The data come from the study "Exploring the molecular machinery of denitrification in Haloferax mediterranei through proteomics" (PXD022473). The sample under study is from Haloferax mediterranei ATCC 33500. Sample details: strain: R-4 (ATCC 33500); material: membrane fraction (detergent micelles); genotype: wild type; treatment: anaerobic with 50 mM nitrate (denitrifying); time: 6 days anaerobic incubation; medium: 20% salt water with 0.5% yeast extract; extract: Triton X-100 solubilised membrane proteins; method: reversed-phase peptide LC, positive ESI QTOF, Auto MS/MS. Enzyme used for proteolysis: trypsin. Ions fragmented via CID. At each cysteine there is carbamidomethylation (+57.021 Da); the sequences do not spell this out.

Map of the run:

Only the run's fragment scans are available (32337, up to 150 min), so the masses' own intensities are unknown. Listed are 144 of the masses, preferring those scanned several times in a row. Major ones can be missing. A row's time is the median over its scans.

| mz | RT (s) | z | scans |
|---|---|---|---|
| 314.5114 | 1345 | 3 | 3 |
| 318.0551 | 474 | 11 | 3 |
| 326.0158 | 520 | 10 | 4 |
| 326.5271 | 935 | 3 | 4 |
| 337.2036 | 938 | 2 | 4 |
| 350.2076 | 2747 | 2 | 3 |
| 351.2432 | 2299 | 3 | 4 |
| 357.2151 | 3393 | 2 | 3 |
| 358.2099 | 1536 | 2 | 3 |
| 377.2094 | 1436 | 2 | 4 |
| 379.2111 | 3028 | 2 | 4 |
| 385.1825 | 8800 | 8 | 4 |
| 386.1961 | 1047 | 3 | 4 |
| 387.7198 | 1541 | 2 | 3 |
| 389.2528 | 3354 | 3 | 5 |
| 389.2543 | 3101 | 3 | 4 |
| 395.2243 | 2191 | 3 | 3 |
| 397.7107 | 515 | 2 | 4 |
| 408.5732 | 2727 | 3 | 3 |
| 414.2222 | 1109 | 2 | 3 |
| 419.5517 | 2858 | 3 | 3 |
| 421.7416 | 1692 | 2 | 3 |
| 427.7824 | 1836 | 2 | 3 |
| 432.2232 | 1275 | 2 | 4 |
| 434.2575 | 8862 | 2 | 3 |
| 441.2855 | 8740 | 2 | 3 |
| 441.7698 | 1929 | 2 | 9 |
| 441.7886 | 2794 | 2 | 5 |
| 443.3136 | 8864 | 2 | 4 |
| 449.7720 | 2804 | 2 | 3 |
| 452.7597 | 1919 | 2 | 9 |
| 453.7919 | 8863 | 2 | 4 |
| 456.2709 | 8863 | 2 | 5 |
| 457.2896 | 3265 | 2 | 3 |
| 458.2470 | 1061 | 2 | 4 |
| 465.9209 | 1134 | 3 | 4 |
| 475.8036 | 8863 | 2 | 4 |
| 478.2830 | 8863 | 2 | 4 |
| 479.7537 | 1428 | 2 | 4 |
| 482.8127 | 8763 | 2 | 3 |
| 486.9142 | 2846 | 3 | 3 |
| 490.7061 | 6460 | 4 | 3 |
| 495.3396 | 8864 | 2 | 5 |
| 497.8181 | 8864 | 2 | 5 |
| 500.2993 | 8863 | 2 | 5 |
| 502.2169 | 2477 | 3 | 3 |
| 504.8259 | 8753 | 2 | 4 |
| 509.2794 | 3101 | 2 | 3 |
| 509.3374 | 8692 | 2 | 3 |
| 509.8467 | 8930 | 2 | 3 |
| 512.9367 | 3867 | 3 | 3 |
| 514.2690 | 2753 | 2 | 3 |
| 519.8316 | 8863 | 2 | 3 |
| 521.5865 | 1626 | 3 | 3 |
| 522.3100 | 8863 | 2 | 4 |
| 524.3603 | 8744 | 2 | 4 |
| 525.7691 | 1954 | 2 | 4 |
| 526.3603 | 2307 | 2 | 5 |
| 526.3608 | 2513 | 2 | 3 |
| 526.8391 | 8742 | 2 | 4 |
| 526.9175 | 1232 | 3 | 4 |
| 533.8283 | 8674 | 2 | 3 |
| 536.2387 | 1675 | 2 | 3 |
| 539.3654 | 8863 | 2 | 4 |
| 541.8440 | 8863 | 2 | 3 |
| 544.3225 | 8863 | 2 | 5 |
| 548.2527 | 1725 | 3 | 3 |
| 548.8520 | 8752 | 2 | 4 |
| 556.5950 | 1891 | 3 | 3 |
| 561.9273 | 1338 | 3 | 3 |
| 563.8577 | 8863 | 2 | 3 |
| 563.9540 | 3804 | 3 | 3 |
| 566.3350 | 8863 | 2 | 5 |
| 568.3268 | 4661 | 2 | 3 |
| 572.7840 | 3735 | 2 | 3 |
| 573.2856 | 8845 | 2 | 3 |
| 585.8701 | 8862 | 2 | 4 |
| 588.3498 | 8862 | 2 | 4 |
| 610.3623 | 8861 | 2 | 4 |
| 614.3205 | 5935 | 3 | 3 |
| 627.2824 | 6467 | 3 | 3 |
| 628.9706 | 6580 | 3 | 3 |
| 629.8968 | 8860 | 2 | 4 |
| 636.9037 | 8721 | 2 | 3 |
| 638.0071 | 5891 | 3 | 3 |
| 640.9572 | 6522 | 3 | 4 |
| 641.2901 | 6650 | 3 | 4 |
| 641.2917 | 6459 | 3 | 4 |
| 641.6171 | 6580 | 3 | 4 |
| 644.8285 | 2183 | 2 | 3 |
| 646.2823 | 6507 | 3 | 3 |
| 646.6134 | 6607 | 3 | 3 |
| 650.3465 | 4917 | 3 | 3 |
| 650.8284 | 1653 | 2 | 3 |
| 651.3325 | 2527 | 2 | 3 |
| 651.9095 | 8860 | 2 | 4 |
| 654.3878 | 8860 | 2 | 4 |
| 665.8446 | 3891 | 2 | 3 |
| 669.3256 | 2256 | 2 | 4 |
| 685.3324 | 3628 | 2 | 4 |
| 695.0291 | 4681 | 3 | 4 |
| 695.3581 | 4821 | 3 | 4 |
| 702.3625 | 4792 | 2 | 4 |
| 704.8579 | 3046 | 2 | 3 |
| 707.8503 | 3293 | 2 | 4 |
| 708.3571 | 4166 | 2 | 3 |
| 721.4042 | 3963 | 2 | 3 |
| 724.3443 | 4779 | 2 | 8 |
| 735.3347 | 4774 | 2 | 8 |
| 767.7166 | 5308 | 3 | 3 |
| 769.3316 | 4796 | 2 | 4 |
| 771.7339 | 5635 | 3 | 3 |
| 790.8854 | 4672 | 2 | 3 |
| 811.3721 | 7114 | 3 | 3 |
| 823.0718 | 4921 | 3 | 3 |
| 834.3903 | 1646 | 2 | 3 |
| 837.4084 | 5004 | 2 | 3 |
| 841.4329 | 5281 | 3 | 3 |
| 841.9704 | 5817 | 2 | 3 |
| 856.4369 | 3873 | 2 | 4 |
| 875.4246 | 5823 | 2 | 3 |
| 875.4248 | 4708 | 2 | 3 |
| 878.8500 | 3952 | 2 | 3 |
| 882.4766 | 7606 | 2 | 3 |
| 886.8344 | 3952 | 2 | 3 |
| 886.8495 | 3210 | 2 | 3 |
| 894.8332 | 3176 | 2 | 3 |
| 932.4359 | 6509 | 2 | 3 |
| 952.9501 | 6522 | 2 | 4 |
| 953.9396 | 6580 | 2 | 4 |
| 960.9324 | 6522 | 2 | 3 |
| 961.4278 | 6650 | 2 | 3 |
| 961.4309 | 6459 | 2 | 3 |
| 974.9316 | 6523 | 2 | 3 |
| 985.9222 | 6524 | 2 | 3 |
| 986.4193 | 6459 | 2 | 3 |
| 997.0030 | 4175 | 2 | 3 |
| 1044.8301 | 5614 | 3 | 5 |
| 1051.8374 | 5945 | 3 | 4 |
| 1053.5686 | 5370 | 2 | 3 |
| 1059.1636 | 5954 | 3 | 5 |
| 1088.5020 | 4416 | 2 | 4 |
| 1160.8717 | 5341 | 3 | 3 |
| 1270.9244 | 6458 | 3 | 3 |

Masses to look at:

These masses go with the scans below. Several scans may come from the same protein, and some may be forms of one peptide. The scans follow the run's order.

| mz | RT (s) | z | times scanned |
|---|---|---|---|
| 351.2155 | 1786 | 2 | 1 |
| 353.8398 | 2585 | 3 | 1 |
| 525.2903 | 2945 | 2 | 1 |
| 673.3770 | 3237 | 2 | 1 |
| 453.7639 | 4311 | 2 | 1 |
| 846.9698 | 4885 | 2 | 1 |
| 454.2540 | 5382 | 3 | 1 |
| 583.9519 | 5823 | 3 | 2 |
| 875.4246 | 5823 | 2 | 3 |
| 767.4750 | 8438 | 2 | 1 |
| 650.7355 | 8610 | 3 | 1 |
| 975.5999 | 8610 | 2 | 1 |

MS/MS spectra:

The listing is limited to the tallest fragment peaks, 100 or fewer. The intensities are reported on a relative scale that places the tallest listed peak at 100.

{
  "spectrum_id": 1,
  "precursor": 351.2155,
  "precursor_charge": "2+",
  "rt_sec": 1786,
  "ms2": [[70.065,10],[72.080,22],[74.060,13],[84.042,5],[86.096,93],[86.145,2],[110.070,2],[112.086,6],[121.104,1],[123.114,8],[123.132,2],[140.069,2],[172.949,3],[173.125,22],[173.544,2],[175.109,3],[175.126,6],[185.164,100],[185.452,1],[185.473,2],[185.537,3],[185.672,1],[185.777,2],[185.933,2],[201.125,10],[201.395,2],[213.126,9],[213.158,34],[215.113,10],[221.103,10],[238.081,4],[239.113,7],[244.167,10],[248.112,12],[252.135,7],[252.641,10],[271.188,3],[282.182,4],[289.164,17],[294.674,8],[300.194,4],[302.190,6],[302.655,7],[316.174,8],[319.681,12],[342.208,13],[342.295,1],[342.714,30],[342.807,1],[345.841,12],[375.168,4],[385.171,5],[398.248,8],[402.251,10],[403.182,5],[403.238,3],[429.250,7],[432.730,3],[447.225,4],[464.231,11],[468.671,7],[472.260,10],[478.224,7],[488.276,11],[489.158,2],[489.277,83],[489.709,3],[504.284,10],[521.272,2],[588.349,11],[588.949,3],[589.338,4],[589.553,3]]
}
Leading candidate: LVSLGGR
Confidence in the match: favoured
Source protein: PurK operon protein / membrane-bound mannosyltransferase (HFX_0973, I3R381), if the peptide is right
Labelled peaks:
y3	289.164
y4	402.251
y5	489.277
y6	588.349
y6(2+)	294.674
b2	213.158
b3	300.194
y2-17	215.113
y5-17	472.260
b3-18	282.182
a2	185.164
p-18(2+)	342.208
internal-SL	201.125
V immonium	72.080
L/I immonium	86.096
R-17 immonium	112.086

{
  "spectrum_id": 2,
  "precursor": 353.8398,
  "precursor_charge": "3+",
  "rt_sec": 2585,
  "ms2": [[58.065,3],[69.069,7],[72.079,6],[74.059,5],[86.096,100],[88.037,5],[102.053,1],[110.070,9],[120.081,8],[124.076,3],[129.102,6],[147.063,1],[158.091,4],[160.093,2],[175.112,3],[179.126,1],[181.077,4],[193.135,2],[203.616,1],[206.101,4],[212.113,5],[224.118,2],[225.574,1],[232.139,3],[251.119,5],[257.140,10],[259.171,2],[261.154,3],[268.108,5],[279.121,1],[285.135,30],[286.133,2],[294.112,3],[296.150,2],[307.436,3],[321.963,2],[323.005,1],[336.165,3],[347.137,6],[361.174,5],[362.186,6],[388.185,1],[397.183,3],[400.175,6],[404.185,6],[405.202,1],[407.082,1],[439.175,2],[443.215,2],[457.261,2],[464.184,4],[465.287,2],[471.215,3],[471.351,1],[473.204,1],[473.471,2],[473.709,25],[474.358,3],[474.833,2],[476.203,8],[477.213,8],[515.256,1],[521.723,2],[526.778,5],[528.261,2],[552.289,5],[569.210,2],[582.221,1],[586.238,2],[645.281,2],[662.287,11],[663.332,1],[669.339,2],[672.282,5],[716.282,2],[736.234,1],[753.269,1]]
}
Leading candidate: IFHWDEGR
Confidence in the match: secure
Source protein: PurK operon protein / membrane-bound mannosyltransferase (HFX_0973, I3R381)
Labelled peaks:
y2	232.139
y4	476.203
y5	662.287
y6(2+)	400.175
y7(2+)	473.709
y1-17	158.091
internal-FH-28	257.140
internal-FH	285.135
internal-FHWD	586.238
L/I immonium	86.096
E immonium	102.053
H immonium	110.070
F immonium	120.081

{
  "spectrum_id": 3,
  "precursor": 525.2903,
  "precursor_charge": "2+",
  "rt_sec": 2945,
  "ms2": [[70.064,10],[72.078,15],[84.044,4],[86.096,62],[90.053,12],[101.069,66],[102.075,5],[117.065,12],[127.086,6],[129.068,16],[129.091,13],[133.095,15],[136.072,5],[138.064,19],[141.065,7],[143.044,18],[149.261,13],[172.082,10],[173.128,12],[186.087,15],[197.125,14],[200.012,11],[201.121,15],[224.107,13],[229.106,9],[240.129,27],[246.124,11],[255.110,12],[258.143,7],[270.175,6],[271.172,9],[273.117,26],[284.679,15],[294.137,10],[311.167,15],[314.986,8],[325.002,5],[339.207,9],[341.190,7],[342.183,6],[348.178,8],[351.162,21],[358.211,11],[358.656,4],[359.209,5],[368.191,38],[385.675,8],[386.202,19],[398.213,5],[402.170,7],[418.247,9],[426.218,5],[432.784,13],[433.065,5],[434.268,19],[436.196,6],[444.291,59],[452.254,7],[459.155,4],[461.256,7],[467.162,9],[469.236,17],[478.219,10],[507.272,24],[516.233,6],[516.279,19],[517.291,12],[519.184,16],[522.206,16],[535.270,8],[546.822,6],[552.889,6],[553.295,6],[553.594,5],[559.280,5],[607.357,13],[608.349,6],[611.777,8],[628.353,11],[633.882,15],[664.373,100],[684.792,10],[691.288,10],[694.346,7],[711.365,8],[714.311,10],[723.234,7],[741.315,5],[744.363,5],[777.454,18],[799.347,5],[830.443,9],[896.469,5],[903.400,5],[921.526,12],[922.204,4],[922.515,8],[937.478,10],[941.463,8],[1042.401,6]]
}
Leading candidate: GAGSLGYGVIR
Confidence in the match: secure
Source protein: PurK operon protein / membrane-bound mannosyltransferase (HFX_0973, I3R381)
Labelled peaks:
y4	444.291
y5	607.357
y6	664.373
y7	777.454
y9	921.526
y9(2+)	461.256
b2	129.068
b3	186.087
b4	273.117
b5	386.202
y2-17	271.172
y9-18(2+)	452.254
b4-18	255.110
b5-18	368.191
b9-18	744.363
a2	101.069
p-18(2+)	516.279
internal-GSL	258.143
V immonium	72.078
L/I immonium	86.096

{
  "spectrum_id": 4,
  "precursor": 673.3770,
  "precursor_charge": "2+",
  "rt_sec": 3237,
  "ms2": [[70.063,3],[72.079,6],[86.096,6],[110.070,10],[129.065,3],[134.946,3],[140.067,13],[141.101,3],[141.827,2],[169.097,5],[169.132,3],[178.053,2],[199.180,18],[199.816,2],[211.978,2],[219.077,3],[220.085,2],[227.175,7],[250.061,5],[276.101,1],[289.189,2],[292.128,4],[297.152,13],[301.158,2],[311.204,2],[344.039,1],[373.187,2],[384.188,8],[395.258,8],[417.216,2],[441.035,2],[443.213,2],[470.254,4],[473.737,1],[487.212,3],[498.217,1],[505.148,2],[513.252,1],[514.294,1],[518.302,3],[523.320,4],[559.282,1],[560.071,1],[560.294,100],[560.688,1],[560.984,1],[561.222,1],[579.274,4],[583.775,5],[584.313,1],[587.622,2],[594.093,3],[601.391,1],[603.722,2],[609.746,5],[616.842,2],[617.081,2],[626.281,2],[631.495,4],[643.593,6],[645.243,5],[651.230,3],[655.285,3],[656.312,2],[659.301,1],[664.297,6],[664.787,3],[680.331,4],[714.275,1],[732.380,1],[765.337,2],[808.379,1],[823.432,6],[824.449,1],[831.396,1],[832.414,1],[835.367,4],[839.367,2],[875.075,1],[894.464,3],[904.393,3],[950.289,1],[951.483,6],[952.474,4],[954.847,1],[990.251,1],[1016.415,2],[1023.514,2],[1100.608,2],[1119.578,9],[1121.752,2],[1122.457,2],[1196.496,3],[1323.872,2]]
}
Leading candidate: LIPAGASFATGAAAK
Confidence in the match: secure
Source protein: PurK operon protein / membrane-bound mannosyltransferase (HFX_0973, I3R381)
Labelled peaks:
y3	289.189
y6	518.302
y9	823.432
y10	894.464
y11	951.483
y13	1119.578
y13(2+)	560.294
y14(2+)	616.842
b2	227.175
b4	395.258
b6	523.320
a2	199.180
internal-AG	129.065
internal-PA-28	141.101
internal-PA	169.097
internal-PAGAS	384.188
P immonium	70.063
L/I immonium	86.096

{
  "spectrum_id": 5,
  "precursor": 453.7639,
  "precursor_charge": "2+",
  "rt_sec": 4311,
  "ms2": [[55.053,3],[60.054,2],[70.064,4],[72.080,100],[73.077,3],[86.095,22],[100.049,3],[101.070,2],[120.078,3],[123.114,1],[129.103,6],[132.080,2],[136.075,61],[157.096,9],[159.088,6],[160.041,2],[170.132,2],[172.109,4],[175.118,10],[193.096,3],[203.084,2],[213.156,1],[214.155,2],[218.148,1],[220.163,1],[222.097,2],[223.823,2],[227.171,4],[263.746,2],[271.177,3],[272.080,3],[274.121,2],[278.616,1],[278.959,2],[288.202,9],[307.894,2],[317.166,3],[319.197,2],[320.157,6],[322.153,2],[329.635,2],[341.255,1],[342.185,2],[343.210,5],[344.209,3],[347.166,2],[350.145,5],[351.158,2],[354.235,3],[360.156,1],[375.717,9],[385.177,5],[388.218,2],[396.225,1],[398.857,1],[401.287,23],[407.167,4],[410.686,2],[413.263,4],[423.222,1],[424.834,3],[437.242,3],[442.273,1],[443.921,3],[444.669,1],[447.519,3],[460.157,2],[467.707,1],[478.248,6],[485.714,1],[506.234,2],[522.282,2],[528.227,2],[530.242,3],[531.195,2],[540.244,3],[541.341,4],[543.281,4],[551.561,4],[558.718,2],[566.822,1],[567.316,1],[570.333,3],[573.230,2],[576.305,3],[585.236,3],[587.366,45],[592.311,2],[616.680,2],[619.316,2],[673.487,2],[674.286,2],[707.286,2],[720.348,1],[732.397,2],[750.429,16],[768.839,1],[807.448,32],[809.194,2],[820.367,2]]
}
Leading candidate: VGYWILR
Confidence in the match: secure
Source protein: PurK operon protein / membrane-bound mannosyltransferase (HFX_0973, I3R381)
Labelled peaks:
y1	175.118
y2	288.202
y3	401.287
y4	587.366
y5	750.429
y5(2+)	375.717
y6	807.448
b2	157.096
b3	320.157
b4	506.234
b5	619.316
b6	732.397
y2-17	271.177
y4-17	570.333
a2	129.103
internal-YW-28	322.153
internal-YW	350.145
internal-GYW	407.167
V immonium	72.080
L/I immonium	86.095
Y immonium	136.075

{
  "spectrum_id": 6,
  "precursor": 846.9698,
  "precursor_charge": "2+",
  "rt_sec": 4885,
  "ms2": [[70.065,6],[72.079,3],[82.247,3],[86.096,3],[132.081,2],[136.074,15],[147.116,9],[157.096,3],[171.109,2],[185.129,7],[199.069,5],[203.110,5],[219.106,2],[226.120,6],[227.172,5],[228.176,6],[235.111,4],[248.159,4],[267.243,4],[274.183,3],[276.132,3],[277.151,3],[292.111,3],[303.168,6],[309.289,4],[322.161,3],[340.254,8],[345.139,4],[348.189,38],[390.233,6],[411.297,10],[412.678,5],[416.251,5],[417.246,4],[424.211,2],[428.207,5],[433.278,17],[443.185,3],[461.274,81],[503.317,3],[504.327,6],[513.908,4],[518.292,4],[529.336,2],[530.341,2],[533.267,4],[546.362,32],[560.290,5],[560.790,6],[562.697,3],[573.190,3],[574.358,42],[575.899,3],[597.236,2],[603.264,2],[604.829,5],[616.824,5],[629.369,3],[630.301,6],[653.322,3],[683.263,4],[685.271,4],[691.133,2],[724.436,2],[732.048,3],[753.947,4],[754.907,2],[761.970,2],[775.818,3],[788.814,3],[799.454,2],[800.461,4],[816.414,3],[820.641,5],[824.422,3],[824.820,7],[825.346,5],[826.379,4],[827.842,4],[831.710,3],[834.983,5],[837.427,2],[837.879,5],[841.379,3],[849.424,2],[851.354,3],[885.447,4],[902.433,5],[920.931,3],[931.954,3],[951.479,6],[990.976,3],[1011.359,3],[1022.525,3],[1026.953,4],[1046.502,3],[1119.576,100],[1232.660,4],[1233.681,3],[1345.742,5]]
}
Compared with scan 4, this peptide measures about 347.19 Da heavier. Shared peaks include scan 4's y6, y11, y13 and y13(2+). Moved by the same mass: scan 4's b2 to 574.358 (b5 here).
Leading candidate: LAYLIPAGASFATGAAAK
Confidence in the match: secure
Source protein: PurK operon protein / membrane-bound mannosyltransferase (HFX_0973, I3R381)
Labelled peaks:
y5	417.246
y6	518.292
y11	951.479
y12	1022.525
y13	1119.576
y13(2+)	560.290
y14	1232.660
y15	1345.742
y16(2+)	754.907
b2	185.129
b3	348.189
b4	461.274
b5	574.358
b7-18	724.436
a4	433.278
a5	546.362
internal-PAG	226.120
internal-YL	277.151
P immonium	70.065
L/I immonium	86.096
Y immonium	136.074
y13(2+) iso1	560.790

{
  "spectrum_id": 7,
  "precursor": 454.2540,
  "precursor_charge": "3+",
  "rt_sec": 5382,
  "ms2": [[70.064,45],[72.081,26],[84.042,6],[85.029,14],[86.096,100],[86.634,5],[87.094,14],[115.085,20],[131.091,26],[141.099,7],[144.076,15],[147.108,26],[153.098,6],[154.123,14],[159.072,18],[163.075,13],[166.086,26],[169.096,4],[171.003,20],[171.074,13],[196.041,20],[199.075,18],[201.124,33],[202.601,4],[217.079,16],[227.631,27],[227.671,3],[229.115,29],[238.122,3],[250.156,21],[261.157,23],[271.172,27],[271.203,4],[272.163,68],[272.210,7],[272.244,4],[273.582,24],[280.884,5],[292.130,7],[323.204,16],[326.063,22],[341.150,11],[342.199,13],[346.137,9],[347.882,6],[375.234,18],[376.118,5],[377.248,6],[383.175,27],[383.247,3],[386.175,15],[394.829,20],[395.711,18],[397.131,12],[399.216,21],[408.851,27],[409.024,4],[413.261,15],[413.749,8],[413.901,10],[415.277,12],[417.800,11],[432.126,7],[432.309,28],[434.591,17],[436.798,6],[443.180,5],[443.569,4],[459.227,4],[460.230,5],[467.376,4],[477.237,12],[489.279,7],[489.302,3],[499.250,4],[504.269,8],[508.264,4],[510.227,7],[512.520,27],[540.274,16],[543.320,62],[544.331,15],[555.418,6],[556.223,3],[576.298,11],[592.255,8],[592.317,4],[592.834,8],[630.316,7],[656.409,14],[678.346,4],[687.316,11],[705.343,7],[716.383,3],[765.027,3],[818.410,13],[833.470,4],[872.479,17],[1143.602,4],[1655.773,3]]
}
Leading candidate: DILFSELPASIR
Confidence in the match: secure
Source protein: PurK operon protein / membrane-bound mannosyltransferase (HFX_0973, I3R381)
Labelled peaks:
y3	375.234
y5	543.320
y5(2+)	272.163
y6	656.409
y8	872.479
b2	229.115
b3	342.199
b5	576.298
b6	705.343
b7	818.410
y2-17	271.172
a2	201.124
P immonium	70.064
L/I immonium	86.096

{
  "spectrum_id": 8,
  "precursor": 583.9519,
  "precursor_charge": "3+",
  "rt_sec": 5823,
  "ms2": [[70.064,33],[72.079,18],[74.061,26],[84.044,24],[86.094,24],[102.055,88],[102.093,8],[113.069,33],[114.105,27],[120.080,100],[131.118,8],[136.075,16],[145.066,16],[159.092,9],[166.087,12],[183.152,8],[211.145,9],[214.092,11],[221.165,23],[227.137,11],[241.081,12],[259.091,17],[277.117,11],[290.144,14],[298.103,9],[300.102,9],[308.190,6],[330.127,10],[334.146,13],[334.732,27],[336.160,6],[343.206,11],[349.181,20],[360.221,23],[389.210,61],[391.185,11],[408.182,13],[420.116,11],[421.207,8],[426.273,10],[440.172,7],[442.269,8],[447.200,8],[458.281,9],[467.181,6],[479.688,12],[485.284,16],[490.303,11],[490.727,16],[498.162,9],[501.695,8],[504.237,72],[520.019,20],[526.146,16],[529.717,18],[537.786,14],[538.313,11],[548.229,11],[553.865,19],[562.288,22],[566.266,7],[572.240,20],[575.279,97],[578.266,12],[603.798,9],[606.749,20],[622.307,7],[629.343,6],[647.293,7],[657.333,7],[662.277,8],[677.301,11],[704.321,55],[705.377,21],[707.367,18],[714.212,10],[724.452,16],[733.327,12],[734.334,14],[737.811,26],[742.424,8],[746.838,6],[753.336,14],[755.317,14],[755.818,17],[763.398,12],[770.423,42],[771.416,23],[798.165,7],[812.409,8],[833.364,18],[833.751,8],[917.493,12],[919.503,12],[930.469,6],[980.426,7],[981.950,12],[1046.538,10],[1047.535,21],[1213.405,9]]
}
Leading candidate: LPLPWYFEEADVDR
Confidence in the match: secure
Source protein: PurK operon protein / membrane-bound mannosyltransferase (HFX_0973, I3R381)
Labelled peaks:
y2	290.144
y3	389.210
y4	504.237
y5	575.279
y6	704.321
y7	833.364
y8	980.426
y8(2+)	490.727
b2	211.145
b6	770.423
b7	917.493
b8	1046.538
y7-18(2+)	408.182
a2	183.152
a6	742.424
internal-EEA	330.127
internal-PWY	447.200
P immonium	70.064
V immonium	72.079
E-18 immonium	84.044
L/I immonium	86.094
E immonium	102.055
F immonium	120.080
Y immonium	136.075
W immonium	159.092

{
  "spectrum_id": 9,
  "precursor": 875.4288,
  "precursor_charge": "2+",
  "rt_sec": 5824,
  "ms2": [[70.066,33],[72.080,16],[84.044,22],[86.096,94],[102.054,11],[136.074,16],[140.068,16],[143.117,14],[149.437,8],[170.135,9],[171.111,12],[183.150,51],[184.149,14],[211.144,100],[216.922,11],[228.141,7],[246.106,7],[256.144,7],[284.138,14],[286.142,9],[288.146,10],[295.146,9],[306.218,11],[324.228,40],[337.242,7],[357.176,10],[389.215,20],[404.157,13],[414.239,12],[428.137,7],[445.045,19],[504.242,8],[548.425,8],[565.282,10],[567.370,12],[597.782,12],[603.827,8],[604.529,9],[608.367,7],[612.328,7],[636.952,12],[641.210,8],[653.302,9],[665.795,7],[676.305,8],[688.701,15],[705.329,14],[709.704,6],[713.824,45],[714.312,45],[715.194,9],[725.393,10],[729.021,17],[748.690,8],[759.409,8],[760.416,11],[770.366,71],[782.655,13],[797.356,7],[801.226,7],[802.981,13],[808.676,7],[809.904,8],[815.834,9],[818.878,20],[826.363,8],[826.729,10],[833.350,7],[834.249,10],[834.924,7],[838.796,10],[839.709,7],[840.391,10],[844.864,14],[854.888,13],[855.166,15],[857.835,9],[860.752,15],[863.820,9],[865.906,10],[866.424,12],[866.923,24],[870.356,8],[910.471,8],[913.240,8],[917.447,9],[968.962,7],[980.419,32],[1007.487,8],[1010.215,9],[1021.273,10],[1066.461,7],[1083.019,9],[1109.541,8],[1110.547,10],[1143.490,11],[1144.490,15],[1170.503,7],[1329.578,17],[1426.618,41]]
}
Same neutral mass as scan 8, at another charge and at about the same time. Shared peaks include that scan's b2, y3, y4, y7 and y8.
Leading candidate: LPLPWYFEEADVDR
Confidence in the match: secure
Source protein: PurK operon protein / membrane-bound mannosyltransferase (HFX_0973, I3R381)
Labelled peaks:
y3	389.215
y4	504.242
y7	833.350
y8	980.419
y9	1143.490
y10	1329.578
y11	1426.618
y11(2+)	713.824
y12(2+)	770.366
y13(2+)	818.878
b2	211.144
b3	324.228
b3-18	306.218
a2	183.150
p-18(2+)	866.424
p-17(2+)	866.923
internal-PW-28	256.144
internal-PW	284.138
internal-ADV	286.142
P immonium	70.066
V immonium	72.080
E-18 immonium	84.044
L/I immonium	86.096
E immonium	102.054
Y immonium	136.074
y9 iso1	1144.490

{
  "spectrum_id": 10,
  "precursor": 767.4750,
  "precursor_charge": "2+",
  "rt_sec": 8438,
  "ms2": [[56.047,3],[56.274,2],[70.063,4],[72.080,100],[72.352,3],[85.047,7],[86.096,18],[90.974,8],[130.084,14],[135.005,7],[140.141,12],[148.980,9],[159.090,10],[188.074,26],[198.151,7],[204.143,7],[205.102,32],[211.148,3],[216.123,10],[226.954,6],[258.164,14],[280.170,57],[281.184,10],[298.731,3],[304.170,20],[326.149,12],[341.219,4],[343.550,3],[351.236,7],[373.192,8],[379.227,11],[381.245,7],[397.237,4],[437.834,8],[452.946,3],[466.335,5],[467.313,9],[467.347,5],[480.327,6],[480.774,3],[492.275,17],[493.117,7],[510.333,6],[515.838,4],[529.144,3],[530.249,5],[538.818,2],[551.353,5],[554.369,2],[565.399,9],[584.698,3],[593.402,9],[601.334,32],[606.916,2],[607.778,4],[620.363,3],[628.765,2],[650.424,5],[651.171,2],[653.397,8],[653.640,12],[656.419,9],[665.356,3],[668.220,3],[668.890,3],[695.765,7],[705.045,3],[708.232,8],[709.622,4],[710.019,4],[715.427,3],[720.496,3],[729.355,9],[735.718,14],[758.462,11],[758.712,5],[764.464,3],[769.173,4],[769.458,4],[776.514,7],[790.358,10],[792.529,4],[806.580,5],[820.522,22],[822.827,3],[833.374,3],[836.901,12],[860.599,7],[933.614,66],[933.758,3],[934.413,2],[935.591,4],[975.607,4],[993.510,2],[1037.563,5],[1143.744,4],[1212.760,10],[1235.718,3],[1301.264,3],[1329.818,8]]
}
Leading candidate: LPVAIVGGLLPLSVW
Confidence in the match: secure
Source protein: PurK operon protein / membrane-bound mannosyltransferase (HFX_0973, I3R381)
Labelled peaks:
y2	304.170
y5	601.334
b2	211.148
b4	381.245
b6	593.402
b7	650.424
b9	820.522
b10	933.614
b12	1143.744
y3-18	373.192
b13-18	1212.760
a9	792.529
p-18(2+)	758.462
internal-AIVG	341.219
P immonium	70.063
V immonium	72.080
L/I immonium	86.096
W immonium	159.090

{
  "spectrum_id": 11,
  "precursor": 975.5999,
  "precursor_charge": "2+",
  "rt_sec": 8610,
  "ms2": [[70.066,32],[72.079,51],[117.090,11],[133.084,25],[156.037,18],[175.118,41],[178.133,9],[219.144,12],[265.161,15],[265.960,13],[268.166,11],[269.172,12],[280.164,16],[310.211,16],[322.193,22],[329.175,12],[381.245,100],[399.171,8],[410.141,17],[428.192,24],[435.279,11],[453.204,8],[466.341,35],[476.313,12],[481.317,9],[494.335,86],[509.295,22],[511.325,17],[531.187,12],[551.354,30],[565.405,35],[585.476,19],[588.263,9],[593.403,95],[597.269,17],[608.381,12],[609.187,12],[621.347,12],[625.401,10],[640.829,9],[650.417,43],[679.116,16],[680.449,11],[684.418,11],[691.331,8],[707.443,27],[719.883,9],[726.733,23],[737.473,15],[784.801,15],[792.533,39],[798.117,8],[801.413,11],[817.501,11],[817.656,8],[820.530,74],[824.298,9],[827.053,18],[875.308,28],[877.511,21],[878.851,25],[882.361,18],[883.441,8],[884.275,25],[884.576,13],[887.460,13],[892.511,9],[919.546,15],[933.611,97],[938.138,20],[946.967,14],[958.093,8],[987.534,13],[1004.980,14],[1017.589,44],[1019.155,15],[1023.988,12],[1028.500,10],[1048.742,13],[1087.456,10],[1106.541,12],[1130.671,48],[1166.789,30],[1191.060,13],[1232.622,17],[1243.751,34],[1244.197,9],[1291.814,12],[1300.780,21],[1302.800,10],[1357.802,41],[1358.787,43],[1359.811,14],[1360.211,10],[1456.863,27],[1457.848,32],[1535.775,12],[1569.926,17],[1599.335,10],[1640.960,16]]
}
Relative to scan 10, this peptide measures about 416.25 Da heavier. The peaks in common include that scan's b4, b6, b7, b9 and b10. Shifted by that mass: scan 10's y5 to 1017.589 (y8 here).
Leading candidate: LPVAIVGGLLPLSVWLFR
Confidence in the match: secure
Source protein: PurK operon protein / membrane-bound mannosyltransferase (HFX_0973, I3R381)
Labelled peaks:
y1	175.118
y2	322.193
y3	435.279
y4	621.347
y8	1017.589
y9	1130.671
y10	1243.751
y11	1300.780
y12	1357.802
y13	1456.863
y14	1569.926
y15	1640.960
b3	310.211
b4	381.245
b5	494.335
b6	593.403
b7	650.417
b8	707.443
b9	820.530
b10	933.611
a5	466.341
a6	565.405
a9	792.533
internal-PVA	268.166
P immonium	70.066
V immonium	72.079

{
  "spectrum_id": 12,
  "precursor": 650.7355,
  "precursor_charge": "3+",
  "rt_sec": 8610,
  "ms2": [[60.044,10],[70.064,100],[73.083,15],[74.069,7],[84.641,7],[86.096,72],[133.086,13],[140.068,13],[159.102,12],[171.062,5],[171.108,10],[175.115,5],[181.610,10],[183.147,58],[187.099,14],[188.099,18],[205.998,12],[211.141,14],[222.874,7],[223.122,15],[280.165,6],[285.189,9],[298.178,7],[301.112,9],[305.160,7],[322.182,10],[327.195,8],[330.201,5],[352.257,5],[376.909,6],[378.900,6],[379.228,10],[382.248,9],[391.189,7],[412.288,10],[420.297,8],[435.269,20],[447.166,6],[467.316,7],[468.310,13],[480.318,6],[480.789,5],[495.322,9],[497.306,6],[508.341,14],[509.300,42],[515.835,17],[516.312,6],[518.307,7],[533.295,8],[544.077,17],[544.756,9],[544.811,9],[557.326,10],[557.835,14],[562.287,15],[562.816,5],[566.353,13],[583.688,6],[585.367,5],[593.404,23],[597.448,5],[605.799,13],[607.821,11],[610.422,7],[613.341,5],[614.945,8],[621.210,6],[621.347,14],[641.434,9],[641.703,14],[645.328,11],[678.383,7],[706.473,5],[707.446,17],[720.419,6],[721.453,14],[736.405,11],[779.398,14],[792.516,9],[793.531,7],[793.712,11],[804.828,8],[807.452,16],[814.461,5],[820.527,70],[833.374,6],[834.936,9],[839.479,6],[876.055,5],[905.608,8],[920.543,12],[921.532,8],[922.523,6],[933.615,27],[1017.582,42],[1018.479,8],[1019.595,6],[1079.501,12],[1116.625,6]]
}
The same neutral mass as scan 11, at another charge and at about the same time. Recurring here: scan 11's b6, b8, b9, b10, y3, y4 and y8.
Leading candidate: LPVAIVGGLLPLSVWLFR
Confidence in the match: secure
Source protein: PurK operon protein / membrane-bound mannosyltransferase (HFX_0973, I3R381)
Labelled peaks:
y2	322.182
y3	435.269
y4	621.347
y5	720.419
y6	807.452
y7	920.543
y8	1017.582
y8(2+)	509.300
b2	211.141
b6	593.404
b8	707.446
b9	820.527
b10	933.615
y2-17	305.160
y9-17(2+)	557.326
a2	183.147
internal-PLS-18	280.165
internal-PLS	298.178
internal-PVAIV	480.318
S immonium	60.044
P immonium	70.064
L/I immonium	86.096

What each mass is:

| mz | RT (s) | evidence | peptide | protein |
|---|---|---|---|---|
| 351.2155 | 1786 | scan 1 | LVSLGGR (uncertain) | PurK operon protein / membrane-bound mannosyltransferase (I3R381), if the peptide is right |
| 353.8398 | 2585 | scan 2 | IFHWDEGR | PurK operon protein / membrane-bound mannosyltransferase (I3R381) |
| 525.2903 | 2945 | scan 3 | GAGSLGYGVIR | PurK operon protein / membrane-bound mannosyltransferase (I3R381) |
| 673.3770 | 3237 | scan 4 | LIPAGASFATGAAAK | PurK operon protein / membrane-bound mannosyltransferase (I3R381) |
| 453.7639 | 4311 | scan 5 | VGYWILR | PurK operon protein / membrane-bound mannosyltransferase (I3R381) |
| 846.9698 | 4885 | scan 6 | LAYLIPAGASFATGAAAK | PurK operon protein / membrane-bound mannosyltransferase (I3R381) |
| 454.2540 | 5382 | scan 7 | DILFSELPASIR | PurK operon protein / membrane-bound mannosyltransferase (I3R381) |
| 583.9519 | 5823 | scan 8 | LPLPWYFEEADVDR | PurK operon protein / membrane-bound mannosyltransferase (I3R381) |
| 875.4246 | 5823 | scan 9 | LPLPWYFEEADVDR | PurK operon protein / membrane-bound mannosyltransferase (I3R381) |
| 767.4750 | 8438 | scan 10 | LPVAIVGGLLPLSVW | PurK operon protein / membrane-bound mannosyltransferase (I3R381) |
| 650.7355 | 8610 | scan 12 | LPVAIVGGLLPLSVWLFR | PurK operon protein / membrane-bound mannosyltransferase (I3R381) |
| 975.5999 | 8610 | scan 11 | LPVAIVGGLLPLSVWLFR | PurK operon protein / membrane-bound mannosyltransferase (I3R381) |

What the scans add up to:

- Scans 2, 3, 4, 5, 6, 7, 8, 9, 10, 11 and 12: 9 peptides of PurK operon protein / membrane-bound mannosyltransferase (HFX_0973, I3R381). These scans cover residues 40-54, 92-109, 163-180, 214-225, 232-242 and 503-516 of its 584 residues. Scan 1 may belong here too.